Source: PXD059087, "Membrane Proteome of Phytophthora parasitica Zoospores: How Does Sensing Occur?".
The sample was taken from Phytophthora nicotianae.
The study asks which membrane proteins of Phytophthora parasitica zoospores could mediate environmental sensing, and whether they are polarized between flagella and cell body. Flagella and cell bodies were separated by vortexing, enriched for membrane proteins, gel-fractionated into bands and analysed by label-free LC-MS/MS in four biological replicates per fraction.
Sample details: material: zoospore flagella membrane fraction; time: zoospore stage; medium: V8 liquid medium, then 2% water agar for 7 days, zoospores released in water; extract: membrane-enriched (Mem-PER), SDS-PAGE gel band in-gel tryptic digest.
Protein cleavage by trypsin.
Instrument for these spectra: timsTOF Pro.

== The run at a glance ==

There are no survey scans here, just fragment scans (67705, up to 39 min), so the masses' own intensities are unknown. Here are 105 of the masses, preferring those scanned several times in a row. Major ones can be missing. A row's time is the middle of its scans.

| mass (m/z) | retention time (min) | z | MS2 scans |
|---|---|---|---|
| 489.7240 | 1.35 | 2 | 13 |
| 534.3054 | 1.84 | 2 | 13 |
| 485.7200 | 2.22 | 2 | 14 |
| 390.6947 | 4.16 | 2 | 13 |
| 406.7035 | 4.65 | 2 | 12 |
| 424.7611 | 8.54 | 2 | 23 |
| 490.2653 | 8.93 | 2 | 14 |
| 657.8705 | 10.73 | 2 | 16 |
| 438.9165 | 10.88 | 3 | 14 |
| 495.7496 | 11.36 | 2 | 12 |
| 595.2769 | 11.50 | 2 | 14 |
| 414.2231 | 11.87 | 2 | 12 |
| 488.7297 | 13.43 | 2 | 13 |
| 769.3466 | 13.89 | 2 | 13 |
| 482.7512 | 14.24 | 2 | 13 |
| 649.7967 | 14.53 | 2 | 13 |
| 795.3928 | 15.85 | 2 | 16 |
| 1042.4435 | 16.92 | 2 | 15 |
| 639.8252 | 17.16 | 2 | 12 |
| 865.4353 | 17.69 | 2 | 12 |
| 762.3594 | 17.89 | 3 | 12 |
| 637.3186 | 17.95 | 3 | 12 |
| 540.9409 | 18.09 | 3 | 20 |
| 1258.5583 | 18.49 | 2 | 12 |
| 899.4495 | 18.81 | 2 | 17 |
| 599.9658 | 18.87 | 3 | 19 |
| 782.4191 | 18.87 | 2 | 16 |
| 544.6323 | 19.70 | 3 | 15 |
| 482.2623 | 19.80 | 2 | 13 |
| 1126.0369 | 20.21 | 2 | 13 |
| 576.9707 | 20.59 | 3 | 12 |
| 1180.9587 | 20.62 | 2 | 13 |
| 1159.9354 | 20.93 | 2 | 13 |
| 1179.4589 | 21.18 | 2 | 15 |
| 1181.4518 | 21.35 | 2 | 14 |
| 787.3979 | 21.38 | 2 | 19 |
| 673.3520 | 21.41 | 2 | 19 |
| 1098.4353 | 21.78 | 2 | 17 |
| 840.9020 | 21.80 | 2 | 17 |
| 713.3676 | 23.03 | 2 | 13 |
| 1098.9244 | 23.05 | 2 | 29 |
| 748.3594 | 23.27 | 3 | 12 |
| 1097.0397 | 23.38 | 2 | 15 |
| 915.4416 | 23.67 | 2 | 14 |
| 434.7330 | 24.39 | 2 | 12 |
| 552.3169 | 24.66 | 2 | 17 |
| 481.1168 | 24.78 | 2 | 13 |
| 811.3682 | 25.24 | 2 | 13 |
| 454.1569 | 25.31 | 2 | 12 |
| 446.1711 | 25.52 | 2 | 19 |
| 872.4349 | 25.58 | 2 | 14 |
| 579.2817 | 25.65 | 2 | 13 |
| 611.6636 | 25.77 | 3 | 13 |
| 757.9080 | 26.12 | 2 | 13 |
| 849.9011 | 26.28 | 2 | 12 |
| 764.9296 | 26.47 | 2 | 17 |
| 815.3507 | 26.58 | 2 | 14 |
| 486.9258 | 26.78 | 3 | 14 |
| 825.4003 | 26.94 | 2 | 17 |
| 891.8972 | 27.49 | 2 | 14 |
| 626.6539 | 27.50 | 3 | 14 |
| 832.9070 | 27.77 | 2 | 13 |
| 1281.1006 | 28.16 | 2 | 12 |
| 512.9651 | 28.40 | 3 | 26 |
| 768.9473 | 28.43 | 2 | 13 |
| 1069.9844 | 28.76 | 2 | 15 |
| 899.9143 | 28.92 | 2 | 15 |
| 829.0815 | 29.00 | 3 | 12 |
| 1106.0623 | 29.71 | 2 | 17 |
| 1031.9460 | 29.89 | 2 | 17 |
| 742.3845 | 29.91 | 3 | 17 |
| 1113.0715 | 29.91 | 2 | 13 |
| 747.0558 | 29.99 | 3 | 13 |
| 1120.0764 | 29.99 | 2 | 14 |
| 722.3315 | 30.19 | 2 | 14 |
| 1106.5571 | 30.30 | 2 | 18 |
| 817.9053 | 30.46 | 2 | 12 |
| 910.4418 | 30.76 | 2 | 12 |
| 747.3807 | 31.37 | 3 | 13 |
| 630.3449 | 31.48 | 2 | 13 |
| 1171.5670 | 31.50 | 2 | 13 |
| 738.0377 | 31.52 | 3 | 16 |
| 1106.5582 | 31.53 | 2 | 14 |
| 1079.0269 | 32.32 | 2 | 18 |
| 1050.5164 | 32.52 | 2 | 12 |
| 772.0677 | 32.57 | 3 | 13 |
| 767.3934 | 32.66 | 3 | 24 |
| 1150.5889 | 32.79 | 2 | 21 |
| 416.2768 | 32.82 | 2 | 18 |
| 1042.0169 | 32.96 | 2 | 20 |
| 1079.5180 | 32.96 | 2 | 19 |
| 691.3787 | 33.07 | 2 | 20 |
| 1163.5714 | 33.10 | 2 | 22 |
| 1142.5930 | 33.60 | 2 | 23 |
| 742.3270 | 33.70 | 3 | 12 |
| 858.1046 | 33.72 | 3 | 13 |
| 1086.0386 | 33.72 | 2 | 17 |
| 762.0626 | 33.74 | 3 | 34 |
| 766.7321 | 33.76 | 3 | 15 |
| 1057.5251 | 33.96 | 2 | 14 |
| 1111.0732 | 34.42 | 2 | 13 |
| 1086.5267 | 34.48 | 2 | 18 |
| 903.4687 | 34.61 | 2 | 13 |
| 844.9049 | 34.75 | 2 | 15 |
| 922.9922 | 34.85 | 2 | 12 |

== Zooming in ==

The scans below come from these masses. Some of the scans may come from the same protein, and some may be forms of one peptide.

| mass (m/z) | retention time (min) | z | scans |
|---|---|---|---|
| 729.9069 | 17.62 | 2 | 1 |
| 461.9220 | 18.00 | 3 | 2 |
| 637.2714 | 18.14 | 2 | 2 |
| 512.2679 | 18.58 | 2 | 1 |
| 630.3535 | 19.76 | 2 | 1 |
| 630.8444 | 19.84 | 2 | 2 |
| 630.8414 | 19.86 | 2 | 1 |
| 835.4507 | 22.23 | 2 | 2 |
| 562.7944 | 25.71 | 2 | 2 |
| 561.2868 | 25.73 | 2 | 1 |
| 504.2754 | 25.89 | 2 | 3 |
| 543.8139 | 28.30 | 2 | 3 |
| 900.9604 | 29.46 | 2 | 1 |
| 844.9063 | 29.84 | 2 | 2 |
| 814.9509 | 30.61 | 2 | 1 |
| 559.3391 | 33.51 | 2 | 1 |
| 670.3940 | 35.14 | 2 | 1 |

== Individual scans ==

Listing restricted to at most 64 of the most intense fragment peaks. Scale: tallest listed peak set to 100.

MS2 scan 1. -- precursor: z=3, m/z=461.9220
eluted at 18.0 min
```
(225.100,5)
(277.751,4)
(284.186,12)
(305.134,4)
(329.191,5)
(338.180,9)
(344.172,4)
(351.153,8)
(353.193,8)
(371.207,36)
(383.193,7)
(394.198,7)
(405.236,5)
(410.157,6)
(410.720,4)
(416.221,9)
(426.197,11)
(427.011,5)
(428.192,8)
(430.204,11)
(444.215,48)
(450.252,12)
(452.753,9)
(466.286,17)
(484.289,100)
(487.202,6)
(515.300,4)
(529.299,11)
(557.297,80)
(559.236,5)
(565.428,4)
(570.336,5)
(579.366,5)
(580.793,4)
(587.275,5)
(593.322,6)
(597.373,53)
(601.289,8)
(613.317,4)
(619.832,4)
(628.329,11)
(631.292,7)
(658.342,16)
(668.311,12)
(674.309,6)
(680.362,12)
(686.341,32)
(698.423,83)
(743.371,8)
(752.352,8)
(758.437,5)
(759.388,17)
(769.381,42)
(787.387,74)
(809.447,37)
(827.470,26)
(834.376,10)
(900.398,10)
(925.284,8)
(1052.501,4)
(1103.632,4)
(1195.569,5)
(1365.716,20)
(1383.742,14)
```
Matched peaks:
484.289: y4+
698.423: y6+
557.297: b5+
787.387: b7+
597.373: y5+
444.215: b4+
769.381: b7-H2O+
809.447: y7-H2O+
371.207: y3+
686.341: b6+
827.470: y7+
466.286: y4-H2O+
658.342: a6+
426.197: b4-H2O+
628.329: y11++
529.299: a5+
353.193: y3-H2O+
394.198: b7++
579.366: y5-H2O+
225.100: internal SH
405.236: y7-H2O++
Interpretation: KADEIETILSHK
Probability correct: 99%
From: Actin-related protein 2/3 complex subunit 4 (AM587_10015449, W2M6R8)

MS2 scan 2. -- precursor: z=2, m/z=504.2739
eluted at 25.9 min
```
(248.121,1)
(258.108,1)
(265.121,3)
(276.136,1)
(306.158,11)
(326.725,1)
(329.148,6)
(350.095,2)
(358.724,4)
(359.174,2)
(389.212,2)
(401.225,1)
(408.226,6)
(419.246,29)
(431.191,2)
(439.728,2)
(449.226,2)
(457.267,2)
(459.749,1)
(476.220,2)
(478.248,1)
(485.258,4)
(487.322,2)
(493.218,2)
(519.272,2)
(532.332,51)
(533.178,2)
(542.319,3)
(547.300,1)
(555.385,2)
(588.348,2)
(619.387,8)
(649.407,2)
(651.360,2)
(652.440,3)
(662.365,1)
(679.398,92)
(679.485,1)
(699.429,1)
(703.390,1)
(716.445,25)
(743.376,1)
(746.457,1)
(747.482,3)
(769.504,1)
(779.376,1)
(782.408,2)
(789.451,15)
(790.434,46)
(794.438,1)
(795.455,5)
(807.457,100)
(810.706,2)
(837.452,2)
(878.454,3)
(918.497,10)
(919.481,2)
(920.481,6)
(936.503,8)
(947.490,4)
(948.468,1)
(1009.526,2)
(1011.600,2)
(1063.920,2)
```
Matched peaks:
807.457: y6+
679.398: y5+
532.332: y4+
790.434: y6-NH3+
419.246: y3+
306.158: y2+
918.497: y7-H2O+
936.503: y7+
329.148: b3+
919.481: y7-NH3+
476.220: b4+
459.749: y7-H2O++
276.136: internal QF
258.108: internal EQ
662.365: y5-NH3+
Interpretation: AEQFIIMR
Probability correct: 99%
From: Actin-related protein 2/3 complex subunit 4 (AM587_10015449, W2M6R8)

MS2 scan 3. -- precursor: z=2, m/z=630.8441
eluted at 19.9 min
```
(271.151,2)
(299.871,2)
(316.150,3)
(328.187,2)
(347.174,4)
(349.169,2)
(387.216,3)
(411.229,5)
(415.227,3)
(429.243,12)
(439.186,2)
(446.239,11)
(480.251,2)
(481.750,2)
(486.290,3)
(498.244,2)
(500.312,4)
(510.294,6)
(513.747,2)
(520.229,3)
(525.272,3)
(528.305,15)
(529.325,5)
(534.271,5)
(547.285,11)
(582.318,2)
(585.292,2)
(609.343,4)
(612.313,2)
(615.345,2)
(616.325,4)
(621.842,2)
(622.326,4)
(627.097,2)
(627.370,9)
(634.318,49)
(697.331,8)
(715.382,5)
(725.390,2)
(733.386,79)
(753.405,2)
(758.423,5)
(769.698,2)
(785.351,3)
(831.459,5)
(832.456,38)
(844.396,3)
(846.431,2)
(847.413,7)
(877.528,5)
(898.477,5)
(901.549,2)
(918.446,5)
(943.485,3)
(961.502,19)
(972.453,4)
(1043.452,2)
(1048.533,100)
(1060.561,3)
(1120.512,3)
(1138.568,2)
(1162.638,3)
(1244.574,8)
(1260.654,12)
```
Matched peaks:
1048.533: y10+
733.386: y7+
634.318: y6+
832.456: y8+
961.502: y9+
528.305: b5+
547.285: y5+
446.239: y4+
627.370: b6+
510.294: b5-H2O+
715.382: y7-H2O+
411.229: b4-H2O+
622.326: precursor-NH3++
500.312: a5+
943.485: y9-H2O+
316.150: internal SEV
621.842: precursor-H2O++
328.187: internal EVV
Interpretation: VISEVVSTVN[Deamidated]GR
Probability correct: 90%
From: 4-hydroxy-tetrahydrodipicolinate synthase (AM587_10013520, W2JBS0)

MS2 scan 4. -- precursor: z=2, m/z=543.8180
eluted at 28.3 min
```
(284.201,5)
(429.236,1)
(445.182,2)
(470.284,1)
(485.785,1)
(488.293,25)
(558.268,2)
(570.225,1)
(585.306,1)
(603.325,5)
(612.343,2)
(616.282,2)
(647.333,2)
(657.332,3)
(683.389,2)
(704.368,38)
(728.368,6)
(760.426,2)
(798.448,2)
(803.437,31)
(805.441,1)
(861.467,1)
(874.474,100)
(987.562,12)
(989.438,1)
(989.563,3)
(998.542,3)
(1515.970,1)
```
Matched peaks:
874.474: y8+
704.368: y6+
803.437: y7+
488.293: y4+
987.562: y9+
284.201: b3+
603.325: y5+
585.306: y5-H2O+
470.284: y4-H2O+
Interpretation: VLAVTDPMLK
Probability correct: 99%
From: 4-hydroxy-tetrahydrodipicolinate synthase (AM587_10013520, W2JBS0)

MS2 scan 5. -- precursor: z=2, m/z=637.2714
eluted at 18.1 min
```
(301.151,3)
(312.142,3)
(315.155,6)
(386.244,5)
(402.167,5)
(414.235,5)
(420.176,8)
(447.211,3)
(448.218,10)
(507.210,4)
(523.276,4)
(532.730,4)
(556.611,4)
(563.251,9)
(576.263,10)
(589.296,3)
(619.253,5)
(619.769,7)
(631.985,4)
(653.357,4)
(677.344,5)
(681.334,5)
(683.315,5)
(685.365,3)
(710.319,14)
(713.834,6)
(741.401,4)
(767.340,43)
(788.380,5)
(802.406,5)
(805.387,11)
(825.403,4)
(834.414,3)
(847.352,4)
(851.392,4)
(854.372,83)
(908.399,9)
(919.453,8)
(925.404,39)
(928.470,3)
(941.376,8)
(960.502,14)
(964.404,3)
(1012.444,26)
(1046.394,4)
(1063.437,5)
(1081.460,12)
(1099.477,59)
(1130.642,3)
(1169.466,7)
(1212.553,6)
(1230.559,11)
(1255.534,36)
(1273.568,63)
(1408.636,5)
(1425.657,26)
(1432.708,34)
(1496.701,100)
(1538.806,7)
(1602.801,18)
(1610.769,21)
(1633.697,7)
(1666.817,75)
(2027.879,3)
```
Matched peaks:
854.372: y7+
1099.477: y10+
767.340: y6+
925.404: y8+
1012.444: y9+
710.319: y5+
1081.460: y10-H2O+
448.218: y3+
563.251: y4+
420.176: b5+
402.167: b5-H2O+
507.210: b6+
Interpretation: SSSSASGFDWDK
Probability correct: 99%
From: Protein Ric1 (L914_08912, W2GVI7)

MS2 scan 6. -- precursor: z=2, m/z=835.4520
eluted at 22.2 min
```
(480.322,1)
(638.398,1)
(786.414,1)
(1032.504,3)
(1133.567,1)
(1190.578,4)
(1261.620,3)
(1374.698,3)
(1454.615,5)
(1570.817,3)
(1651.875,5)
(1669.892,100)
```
Matched peaks:
1669.892: precursor+
1190.578: y12+
1374.698: y14+
1570.817: y16+
1032.504: y10+
1261.620: y13+
480.322: b5+
1133.567: y11+
638.398: b7+
Interpretation: VPVIAGTGSNNTAEALR
Probability correct: 90%
From: 4-hydroxy-tetrahydrodipicolinate synthase (AM587_10013520, W2JBS0)

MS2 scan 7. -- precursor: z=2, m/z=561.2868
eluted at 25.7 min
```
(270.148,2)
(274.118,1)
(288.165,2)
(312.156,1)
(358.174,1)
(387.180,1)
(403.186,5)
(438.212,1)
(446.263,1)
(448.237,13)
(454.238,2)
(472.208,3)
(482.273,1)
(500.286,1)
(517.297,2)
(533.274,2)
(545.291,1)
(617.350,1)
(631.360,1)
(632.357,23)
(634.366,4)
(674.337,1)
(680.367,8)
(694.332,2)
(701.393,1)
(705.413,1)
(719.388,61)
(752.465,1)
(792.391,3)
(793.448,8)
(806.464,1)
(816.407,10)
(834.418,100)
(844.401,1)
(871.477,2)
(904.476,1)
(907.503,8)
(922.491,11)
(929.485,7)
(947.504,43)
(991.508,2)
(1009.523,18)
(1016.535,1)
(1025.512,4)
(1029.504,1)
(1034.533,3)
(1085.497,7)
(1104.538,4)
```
Matched peaks:
834.418: y7+
719.388: y6+
947.504: y8+
632.357: y5+
448.237: y3+
816.407: y7-H2O+
929.485: y8-H2O+
403.186: b4+
1034.533: y9+
472.208: b5-H2O+
270.148: b3-H2O+
1016.535: y9-H2O+
674.337: b7+
Interpretation: SSLDSALC[Carbamidomethyl]LR
Probability correct: 99%
From: Actin-related protein 2/3 complex subunit 4 (AM587_10015449, W2M6R8)

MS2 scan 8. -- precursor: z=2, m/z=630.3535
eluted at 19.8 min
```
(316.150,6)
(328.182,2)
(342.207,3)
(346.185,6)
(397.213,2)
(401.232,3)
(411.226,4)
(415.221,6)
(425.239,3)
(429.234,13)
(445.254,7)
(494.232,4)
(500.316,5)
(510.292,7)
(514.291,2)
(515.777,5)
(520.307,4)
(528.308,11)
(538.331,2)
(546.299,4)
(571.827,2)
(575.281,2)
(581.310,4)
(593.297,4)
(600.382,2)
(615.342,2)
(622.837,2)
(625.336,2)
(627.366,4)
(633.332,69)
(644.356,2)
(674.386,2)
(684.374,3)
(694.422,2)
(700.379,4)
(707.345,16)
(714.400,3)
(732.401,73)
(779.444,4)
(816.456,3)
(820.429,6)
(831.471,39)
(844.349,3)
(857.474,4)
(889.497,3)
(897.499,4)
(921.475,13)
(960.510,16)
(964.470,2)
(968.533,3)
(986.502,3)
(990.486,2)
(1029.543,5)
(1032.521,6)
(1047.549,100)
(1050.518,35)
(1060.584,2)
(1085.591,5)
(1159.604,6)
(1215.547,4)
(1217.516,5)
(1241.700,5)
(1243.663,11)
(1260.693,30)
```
Against scan 3, this peptide measures about 0.98 Da lighter. Recurring here: scan 3's b5+ and b6+. Shifted by that mass: scan 3's y4+ to 445.254, y5+ to 546.299, y6+ to 633.332, y7+ to 732.401, y8+ to 831.471.
Matched peaks:
1047.549: y10+
732.401: y7+
633.332: y6+
831.471: y8+
960.510: y9+
429.234: b4+
528.308: b5+
510.292: b5-H2O+
445.254: y4+
415.221: internal SEVV
316.150: internal SEV
346.185: y3+
1085.591: b11+
1029.543: y10-H2O+
546.299: y5+
411.226: b4-H2O+
627.366: b6+
714.400: b7+
Interpretation: VISEVVSTVNGR
Probability correct: 99%
From: 4-hydroxy-tetrahydrodipicolinate synthase (AM587_10013520, W2JBS0)

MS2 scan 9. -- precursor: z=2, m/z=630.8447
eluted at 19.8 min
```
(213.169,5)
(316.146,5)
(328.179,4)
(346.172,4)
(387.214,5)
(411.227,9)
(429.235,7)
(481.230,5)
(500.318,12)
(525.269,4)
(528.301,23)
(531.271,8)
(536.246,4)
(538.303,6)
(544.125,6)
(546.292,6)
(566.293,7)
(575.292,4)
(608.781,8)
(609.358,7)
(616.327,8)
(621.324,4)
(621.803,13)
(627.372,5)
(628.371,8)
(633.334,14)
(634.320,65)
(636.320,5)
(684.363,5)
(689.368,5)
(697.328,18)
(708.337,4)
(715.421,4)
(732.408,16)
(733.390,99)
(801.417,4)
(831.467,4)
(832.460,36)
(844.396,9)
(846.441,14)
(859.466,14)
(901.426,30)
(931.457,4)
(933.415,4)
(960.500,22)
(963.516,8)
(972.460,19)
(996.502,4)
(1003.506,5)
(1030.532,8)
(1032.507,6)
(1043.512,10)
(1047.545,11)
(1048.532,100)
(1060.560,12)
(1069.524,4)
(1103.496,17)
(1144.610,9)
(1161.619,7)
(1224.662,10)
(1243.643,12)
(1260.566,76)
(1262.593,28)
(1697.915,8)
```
The same precursor as scan 3 and at about the same time. Recurring here: scan 3's b5+, b6+, y6+, y7+, y8+ and y10+.
Matched peaks:
1048.532: y10+
733.390: y7+
634.320: y6+
832.460: y8+
528.301: b5+
1144.610: y11-NH3+
411.227: b4-H2O+
1030.532: y10-H2O+
1161.619: y11+
429.235: b4+
609.358: b6-H2O+
627.372: b6+
Interpretation: VISEVVSTVN[Deamidated]GR
Probability correct: 50%
From: 4-hydroxy-tetrahydrodipicolinate synthase (AM587_10013520, W2JBS0), if the peptide is right

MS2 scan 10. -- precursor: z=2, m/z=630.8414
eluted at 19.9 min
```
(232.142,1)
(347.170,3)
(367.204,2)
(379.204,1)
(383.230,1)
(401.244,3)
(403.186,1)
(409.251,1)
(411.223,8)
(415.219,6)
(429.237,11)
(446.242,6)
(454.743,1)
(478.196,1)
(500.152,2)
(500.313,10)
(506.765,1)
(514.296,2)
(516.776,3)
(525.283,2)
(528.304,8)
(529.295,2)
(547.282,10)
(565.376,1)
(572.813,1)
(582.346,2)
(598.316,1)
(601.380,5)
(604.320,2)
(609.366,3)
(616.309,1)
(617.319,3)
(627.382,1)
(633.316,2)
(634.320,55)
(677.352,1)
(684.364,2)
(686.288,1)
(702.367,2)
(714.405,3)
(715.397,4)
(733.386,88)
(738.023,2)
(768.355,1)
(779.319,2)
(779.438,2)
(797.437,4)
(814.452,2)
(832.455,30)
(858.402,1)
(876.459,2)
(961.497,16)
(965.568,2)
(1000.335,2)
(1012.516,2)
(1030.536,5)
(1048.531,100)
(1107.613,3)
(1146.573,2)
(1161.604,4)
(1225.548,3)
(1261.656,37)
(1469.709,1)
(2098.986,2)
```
Same precursor as scan 3 and at about the same time. Shared peaks include scan 3's b6+, y4+, y5+, y6+, y7+, y8+, y9+ and y10+.
Matched peaks:
1048.531: y10+
733.386: y7+
634.320: y6+
832.455: y8+
961.497: y9+
429.237: b4+
547.282: y5+
500.313: a5+
411.223: b4-H2O+
528.304: b5+
446.242: y4+
415.219: internal SEVV
1030.536: y10-H2O+
1161.604: y11+
797.437: b8-H2O+
347.170: y3+
401.244: a4+
714.405: b7+
609.366: b6-H2O+
814.452: y8-H2O+
1012.516: b10-NH3+
403.186: internal STVN[Deamidated]
232.142: y2+
616.309: y6-H2O+
627.382: b6+
Interpretation: VISEVVSTVN[Deamidated]GR
Probability correct: 99%
From: 4-hydroxy-tetrahydrodipicolinate synthase (AM587_10013520, W2JBS0)

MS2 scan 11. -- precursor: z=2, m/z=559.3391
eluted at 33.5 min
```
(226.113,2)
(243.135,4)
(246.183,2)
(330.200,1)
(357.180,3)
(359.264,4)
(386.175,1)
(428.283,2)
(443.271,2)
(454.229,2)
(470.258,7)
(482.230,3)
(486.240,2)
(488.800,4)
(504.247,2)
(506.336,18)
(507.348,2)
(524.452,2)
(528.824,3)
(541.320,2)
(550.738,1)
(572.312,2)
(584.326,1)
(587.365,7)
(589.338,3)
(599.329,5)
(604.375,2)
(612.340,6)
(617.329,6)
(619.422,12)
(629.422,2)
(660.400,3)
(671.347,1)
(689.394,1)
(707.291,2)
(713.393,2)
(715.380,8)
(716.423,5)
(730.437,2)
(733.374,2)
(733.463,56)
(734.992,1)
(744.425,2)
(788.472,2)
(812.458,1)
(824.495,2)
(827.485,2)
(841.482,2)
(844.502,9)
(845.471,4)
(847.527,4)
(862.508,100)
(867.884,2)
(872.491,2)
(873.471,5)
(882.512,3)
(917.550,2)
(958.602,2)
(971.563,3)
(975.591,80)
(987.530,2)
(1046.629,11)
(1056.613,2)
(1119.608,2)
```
Matched peaks:
862.508: y7+
975.591: y8+
733.463: y6+
506.336: y4+
619.422: y5+
1046.629: y9+
844.502: y7-H2O+
612.340: b6+
359.264: y3+
243.135: internal LE
357.180: internal LEN
482.230: b5-NH3+
971.563: b9+
246.183: y2+
872.491: b8+
504.247: internal ENIF
Interpretation: AALENIFLVK
Probability correct: 99%
From: 4-hydroxy-tetrahydrodipicolinate synthase (AM587_10013520, W2JBS0)

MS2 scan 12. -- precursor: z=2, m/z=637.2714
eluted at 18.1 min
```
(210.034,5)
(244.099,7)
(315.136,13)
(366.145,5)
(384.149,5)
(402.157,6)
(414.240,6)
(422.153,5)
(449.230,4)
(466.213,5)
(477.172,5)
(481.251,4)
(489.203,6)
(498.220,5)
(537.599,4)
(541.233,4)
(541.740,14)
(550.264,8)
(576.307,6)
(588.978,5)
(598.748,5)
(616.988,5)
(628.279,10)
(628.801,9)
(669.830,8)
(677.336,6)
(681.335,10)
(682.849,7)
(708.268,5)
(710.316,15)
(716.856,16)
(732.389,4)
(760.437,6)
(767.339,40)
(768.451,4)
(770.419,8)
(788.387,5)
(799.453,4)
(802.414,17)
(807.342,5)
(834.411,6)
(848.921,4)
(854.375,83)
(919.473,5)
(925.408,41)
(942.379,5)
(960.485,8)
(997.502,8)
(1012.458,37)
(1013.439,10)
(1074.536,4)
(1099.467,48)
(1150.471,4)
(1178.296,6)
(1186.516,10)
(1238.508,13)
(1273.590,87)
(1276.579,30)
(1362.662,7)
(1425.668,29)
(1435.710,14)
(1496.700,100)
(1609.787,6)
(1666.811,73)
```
The same precursor as scan 5 and at about the same time. The peaks in common include that scan's y5+, y6+, y7+, y8+ and y10+.
Matched peaks:
854.375: y7+
1099.467: y10+
925.408: y8+
767.339: y6+
710.316: y5+
1186.516: y11+
402.157: b5-H2O+
489.203: b6-H2O+
541.233: y10-H2O++
Interpretation: SSSSASGFDWDK
Probability correct: 99%
From: Protein Ric1 (L914_08912, W2GVI7)

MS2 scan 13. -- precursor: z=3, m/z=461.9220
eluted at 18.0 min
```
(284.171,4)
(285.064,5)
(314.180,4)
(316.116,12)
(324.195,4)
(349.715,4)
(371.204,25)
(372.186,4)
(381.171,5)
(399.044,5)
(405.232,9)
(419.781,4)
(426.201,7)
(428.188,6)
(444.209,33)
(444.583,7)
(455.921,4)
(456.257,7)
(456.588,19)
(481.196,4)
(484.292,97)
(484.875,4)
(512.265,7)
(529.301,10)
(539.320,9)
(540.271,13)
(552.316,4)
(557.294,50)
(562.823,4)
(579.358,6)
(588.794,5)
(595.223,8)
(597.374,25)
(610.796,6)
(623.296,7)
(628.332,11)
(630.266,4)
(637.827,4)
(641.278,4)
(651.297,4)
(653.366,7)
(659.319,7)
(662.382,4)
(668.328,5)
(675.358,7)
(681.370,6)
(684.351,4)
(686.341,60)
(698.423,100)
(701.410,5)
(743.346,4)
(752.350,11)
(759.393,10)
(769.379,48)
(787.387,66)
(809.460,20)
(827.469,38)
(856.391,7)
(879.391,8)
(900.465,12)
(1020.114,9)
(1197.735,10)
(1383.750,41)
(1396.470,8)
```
The same precursor as scan 1 and at about the same time. The peaks in common include that scan's b6+, b7+, y3+, y4+, y5+, y6+, y7+ and y11++.
Matched peaks:
698.423: y6+
484.292: y4+
787.387: b7+
686.341: b6+
557.294: b5+
769.379: b7-H2O+
1383.750: precursor+
827.469: y7+
444.209: b4+
371.204: y3+
597.374: y5+
809.460: y7-H2O+
540.271: b5-NH3+
900.465: b8+
316.116: internal ADE
628.332: y11++
529.301: a5+
759.393: a7+
405.232: y7-H2O++
426.201: b4-H2O+
579.358: y5-H2O+
668.328: b6-H2O+
349.715: y6++
284.171: y2+
455.921: precursor-H2O+++
Interpretation: KADEIETILSHK
Probability correct: 99%
From: Actin-related protein 2/3 complex subunit 4 (AM587_10015449, W2M6R8)

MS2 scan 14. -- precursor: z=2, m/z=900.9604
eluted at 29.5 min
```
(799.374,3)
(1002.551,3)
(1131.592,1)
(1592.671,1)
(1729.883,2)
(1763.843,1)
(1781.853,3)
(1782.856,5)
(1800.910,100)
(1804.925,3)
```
Matched peaks:
1800.910: precursor+
1002.551: y9+
799.374: b7+
1729.883: y15+
1131.592: y10+
Interpretation: APLVEC[Carbamidomethyl]EPSTIENLTK
Probability correct: 60%
From: 4-hydroxy-tetrahydrodipicolinate synthase (AM587_10013520, W2JBS0), if the peptide is right

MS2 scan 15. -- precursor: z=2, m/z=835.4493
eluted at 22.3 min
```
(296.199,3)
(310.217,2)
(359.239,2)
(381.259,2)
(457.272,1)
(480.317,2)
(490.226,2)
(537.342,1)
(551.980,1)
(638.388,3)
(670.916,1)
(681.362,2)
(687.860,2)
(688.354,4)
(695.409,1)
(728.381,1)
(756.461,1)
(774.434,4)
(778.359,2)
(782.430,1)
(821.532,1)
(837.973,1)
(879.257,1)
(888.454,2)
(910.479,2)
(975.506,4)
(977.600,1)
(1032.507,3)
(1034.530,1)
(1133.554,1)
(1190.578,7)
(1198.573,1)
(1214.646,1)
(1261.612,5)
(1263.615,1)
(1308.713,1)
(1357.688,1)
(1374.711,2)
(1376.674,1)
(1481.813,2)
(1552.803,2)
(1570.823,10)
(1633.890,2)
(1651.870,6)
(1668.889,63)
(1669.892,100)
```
The same precursor as scan 6 and at about the same time. Recurring here: that scan's b5+, b7+, y10+, y11+, y12+, y13+, y14+ and y16+.
Matched peaks:
1669.892: precursor+
1570.823: y16+
1190.578: y12+
1261.612: y13+
1032.507: y10+
296.199: b3+
638.388: b7+
480.317: b5+
888.454: y8+
1552.803: y16-H2O+
687.860: y14++
1374.711: y14+
359.239: y3+
1133.554: y11+
782.430: b9+
1357.688: y14-NH3+
728.381: y15-H2O++
695.409: b8+
537.342: b6+
Interpretation: VPVIAGTGSNNTAEALR
Probability correct: 99%
From: 4-hydroxy-tetrahydrodipicolinate synthase (AM587_10013520, W2JBS0)

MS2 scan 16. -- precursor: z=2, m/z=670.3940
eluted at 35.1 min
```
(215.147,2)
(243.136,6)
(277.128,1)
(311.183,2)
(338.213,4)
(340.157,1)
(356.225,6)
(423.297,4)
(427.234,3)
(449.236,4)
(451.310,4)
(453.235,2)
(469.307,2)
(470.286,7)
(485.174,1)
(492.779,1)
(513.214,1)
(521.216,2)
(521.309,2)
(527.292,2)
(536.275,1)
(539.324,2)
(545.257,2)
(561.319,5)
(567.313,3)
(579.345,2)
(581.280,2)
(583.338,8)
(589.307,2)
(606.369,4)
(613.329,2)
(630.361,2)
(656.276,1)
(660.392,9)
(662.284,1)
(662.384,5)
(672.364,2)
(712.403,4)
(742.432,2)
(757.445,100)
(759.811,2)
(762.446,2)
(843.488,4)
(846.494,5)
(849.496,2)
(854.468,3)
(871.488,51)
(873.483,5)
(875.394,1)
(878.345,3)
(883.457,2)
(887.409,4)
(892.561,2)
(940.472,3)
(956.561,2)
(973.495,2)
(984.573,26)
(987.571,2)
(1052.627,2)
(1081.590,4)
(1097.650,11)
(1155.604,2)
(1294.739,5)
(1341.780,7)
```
Matched peaks:
757.445: y6+
871.488: y7+
984.573: y8+
1097.650: y9+
660.392: y5+
583.338: b5+
356.225: b3+
243.136: b2+
662.384: b6-H2O+
561.319: y4+
423.297: internal PVLI
338.213: b3-H2O+
854.468: y7-NH3+
762.446: b7-NH3+
892.561: b8+
469.307: b4+
492.779: y8++
Interpretation: ELLLNPVLIC[Carbamidomethyl]R
Probability correct: 99%
From: Actin-related protein 2/3 complex subunit 4 (AM587_10015449, W2M6R8)

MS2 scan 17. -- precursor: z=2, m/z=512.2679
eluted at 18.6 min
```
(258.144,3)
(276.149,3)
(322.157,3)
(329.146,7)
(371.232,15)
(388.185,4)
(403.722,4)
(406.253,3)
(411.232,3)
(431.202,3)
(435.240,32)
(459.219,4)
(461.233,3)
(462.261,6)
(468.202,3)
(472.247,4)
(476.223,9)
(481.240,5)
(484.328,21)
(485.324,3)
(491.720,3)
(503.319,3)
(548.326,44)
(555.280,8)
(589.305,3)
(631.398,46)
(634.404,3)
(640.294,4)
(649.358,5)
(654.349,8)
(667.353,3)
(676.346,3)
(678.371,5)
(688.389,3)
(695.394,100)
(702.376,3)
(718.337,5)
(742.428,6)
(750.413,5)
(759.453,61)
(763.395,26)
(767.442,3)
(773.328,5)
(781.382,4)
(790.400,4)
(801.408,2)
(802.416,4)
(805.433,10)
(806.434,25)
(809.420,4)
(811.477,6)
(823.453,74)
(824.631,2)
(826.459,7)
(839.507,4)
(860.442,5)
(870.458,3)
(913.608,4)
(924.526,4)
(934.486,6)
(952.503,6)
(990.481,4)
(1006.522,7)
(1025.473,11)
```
Relative to scan 2, the neutral mass is about 15.99 Da heavier. The peaks in common include that scan's b3+ and b4+. Moved by the same mass: that scan's y3+ to 435.240, y4+ to 548.326, y5+ to 695.394, y6+ to 823.453, y7+ to 952.503.
Matched peaks:
695.394: y5+
823.453: y6+
759.453: y6-CH4SO+
631.398: y5-CH4SO+
548.326: y4+
435.240: y3+
806.434: y6-NH3+
484.328: y4-CH4SO+
476.223: b4+
329.146: b3+
934.486: y7-H2O+
952.503: y7+
678.371: y5-NH3+
403.722: y6-NH3++
702.376: b6+
322.157: y2+
589.305: b5+
Interpretation: AEQFIIM[Oxidation]R
Probability correct: 99%
From: Actin-related protein 2/3 complex subunit 4 (AM587_10015449, W2M6R8)

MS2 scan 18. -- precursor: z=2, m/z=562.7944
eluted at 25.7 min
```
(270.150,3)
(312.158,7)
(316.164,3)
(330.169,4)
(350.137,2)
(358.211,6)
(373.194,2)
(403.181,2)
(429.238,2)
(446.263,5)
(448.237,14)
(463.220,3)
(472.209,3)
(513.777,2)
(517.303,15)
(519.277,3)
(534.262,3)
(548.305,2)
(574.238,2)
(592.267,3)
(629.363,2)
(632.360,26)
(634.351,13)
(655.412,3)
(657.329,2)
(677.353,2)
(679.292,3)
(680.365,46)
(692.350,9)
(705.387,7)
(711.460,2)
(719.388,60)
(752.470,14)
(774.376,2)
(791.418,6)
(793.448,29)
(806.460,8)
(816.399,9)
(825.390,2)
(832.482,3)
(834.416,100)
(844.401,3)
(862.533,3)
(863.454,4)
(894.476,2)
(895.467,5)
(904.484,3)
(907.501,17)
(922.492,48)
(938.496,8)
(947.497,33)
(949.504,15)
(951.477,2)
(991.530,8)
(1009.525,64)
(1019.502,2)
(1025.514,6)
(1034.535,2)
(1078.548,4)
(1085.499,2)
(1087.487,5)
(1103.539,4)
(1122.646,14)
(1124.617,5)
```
Matched peaks:
834.416: y7+
719.388: y6+
947.497: y8+
632.360: y5+
448.237: y3+
816.399: y7-H2O+
270.150: b3-H2O+
472.209: b5-H2O+
403.181: b4+
1034.535: y9+
Interpretation: SSLDSALC[Carbamidomethyl]LR at M+3
Probability correct: 99%
From: Actin-related protein 2/3 complex subunit 4 (AM587_10015449, W2M6R8)

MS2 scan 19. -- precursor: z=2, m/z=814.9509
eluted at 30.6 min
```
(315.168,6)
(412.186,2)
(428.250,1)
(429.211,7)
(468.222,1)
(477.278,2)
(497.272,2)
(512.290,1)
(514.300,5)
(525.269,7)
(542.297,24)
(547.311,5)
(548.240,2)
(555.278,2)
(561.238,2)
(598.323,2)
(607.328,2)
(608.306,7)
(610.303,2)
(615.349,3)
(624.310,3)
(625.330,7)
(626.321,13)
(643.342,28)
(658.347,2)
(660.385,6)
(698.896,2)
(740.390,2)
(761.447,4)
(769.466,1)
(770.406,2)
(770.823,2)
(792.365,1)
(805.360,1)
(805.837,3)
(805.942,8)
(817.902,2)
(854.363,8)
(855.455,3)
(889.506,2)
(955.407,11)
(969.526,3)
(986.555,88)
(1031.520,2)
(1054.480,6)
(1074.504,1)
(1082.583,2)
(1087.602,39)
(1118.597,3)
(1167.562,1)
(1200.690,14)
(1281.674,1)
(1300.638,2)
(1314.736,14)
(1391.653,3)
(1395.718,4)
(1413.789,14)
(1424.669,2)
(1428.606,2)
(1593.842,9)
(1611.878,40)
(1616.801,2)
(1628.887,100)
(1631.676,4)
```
Matched peaks:
1628.887: precursor+
986.555: y9+
1087.602: y10+
643.342: b6+
542.297: b5+
1413.789: y13+
1314.736: y12+
1200.690: y11+
626.321: b6-NH3+
805.942: precursor-H2O++
525.269: b5-NH3+
429.211: b4+
625.330: b6-H2O+
315.168: b3+
660.385: y6+
514.300: a5+
547.311: y5+
761.447: y7+
615.349: a6+
969.526: y9-NH3+
698.896: y13-NH3++
412.186: b4-NH3+
1082.583: b10+
889.506: y8+
740.390: b7+
428.250: internal VNLT
Interpretation: TNVNLTPQTIAELSK
Probability correct: 99%
From: 4-hydroxy-tetrahydrodipicolinate synthase (AM587_10013520, W2JBS0)

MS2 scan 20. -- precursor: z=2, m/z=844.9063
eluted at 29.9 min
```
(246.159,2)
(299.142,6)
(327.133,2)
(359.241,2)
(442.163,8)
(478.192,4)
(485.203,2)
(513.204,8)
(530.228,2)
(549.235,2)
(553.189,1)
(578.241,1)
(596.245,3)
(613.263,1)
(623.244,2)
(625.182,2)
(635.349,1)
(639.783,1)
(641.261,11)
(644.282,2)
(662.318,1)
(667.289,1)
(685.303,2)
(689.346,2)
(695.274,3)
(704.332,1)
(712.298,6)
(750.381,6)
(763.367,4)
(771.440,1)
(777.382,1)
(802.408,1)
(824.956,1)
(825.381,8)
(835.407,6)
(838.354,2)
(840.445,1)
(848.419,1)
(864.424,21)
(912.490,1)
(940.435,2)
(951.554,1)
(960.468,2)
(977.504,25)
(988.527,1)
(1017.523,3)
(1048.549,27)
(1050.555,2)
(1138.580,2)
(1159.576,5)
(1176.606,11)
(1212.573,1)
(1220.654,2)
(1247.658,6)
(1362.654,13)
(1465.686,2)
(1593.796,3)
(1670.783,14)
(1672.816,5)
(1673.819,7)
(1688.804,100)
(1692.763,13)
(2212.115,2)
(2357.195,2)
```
Matched peaks:
1688.804: precursor+
1048.549: y9+
977.504: y8+
864.424: y7+
1362.654: y12+
1176.606: y10+
641.261: b5+
825.381: b7+
513.204: b4+
442.163: b3+
712.298: b6+
299.142: a2+
750.381: y6+
1247.658: y11+
1159.576: y10-NH3+
478.192: internal YDAQ
763.367: y13++
695.274: b6-NH3+
485.203: a4+
623.244: b5-H2O+
327.133: b2+
960.468: y8-NH3+
246.159: y2+
359.241: y3+
635.349: y5+
613.263: a5+
Interpretation: YYDAQALNDEFIAR
Probability correct: 99%
From: Protein root UVB sensitive/RUS domain-containing protein (L914_03791, W2NVU9)

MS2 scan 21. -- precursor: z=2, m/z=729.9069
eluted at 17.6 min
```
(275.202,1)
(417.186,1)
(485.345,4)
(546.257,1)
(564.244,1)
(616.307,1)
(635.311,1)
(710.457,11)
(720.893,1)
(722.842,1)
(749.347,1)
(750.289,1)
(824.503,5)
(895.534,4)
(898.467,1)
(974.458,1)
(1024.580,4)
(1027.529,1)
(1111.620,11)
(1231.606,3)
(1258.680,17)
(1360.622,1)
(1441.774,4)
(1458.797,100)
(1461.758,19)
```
Matched peaks:
1458.797: precursor+
1258.680: y11+
1111.620: y10+
710.457: y6+
824.503: y7+
895.534: y8+
485.345: y4+
1024.580: y9+
546.257: b5-H2O+
749.347: b7+
720.893: precursor-H2O++
974.458: b9+
Interpretation: SLFSEANPQPIKK
Probability correct: 99%
From: 4-hydroxy-tetrahydrodipicolinate synthase (AM587_10013520, W2JBS0)

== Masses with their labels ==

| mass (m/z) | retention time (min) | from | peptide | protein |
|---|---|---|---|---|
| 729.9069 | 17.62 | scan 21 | SLFSEANPQPIKK | 4-hydroxy-tetrahydrodipicolinate synthase (W2JBS0) |
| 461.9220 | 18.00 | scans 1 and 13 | KADEIETILSHK | Actin-related protein 2/3 complex subunit 4 (W2M6R8) |
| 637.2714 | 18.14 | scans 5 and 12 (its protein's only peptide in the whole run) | SSSSASGFDWDK | Protein Ric1 (W2GVI7) (rests on one peptide) |
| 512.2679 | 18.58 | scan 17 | AEQFIIM[Oxidation]R | Actin-related protein 2/3 complex subunit 4 (W2M6R8) |
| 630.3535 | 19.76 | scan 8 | VISEVVSTVNGR | 4-hydroxy-tetrahydrodipicolinate synthase (W2JBS0) |
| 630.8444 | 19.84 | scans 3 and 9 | VISEVVSTVN[Deamidated]GR | 4-hydroxy-tetrahydrodipicolinate synthase (W2JBS0) |
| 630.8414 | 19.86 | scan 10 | VISEVVSTVN[Deamidated]GR | 4-hydroxy-tetrahydrodipicolinate synthase (W2JBS0) |
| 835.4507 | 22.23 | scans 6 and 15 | VPVIAGTGSNNTAEALR | 4-hydroxy-tetrahydrodipicolinate synthase (W2JBS0) |
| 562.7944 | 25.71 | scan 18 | SSLDSALC[Carbamidomethyl]LR at M+3 | Actin-related protein 2/3 complex subunit 4 (W2M6R8) |
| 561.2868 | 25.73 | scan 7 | SSLDSALC[Carbamidomethyl]LR | Actin-related protein 2/3 complex subunit 4 (W2M6R8) |
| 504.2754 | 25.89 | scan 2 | AEQFIIMR | Actin-related protein 2/3 complex subunit 4 (W2M6R8) |
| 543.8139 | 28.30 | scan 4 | VLAVTDPMLK | 4-hydroxy-tetrahydrodipicolinate synthase (W2JBS0) |
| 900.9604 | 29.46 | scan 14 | APLVEC[Carbamidomethyl]EPSTIENLTK (uncertain) | 4-hydroxy-tetrahydrodipicolinate synthase (W2JBS0), if the peptide is right |
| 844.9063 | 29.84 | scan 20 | YYDAQALNDEFIAR | Protein root UVB sensitive/RUS domain-containing protein (W2NVU9) |
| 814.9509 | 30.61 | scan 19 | TNVNLTPQTIAELSK | 4-hydroxy-tetrahydrodipicolinate synthase (W2JBS0) |
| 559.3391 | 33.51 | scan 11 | AALENIFLVK | 4-hydroxy-tetrahydrodipicolinate synthase (W2JBS0) |
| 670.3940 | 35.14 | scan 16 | ELLLNPVLIC[Carbamidomethyl]R | Actin-related protein 2/3 complex subunit 4 (W2M6R8) |

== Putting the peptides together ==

- Scans 1, 2, 7, 13, 16, 17 and 18: 4 peptides of Actin-related protein 2/3 complex subunit 4 (AM587_10015449, W2M6R8). These scans cover residues 14-23, 45-55, 78-89 and 98-105 of its 169 residues.
- Scans 3, 4, 6, 8, 10, 11, 15, 19 and 21: 6 peptides of 4-hydroxy-tetrahydrodipicolinate synthase (AM587_10013520, W2JBS0). These scans cover residues 63-91, 142-156, 215-224 and 233-255 of its 292 residues. Scans 9 and 14 may belong here too.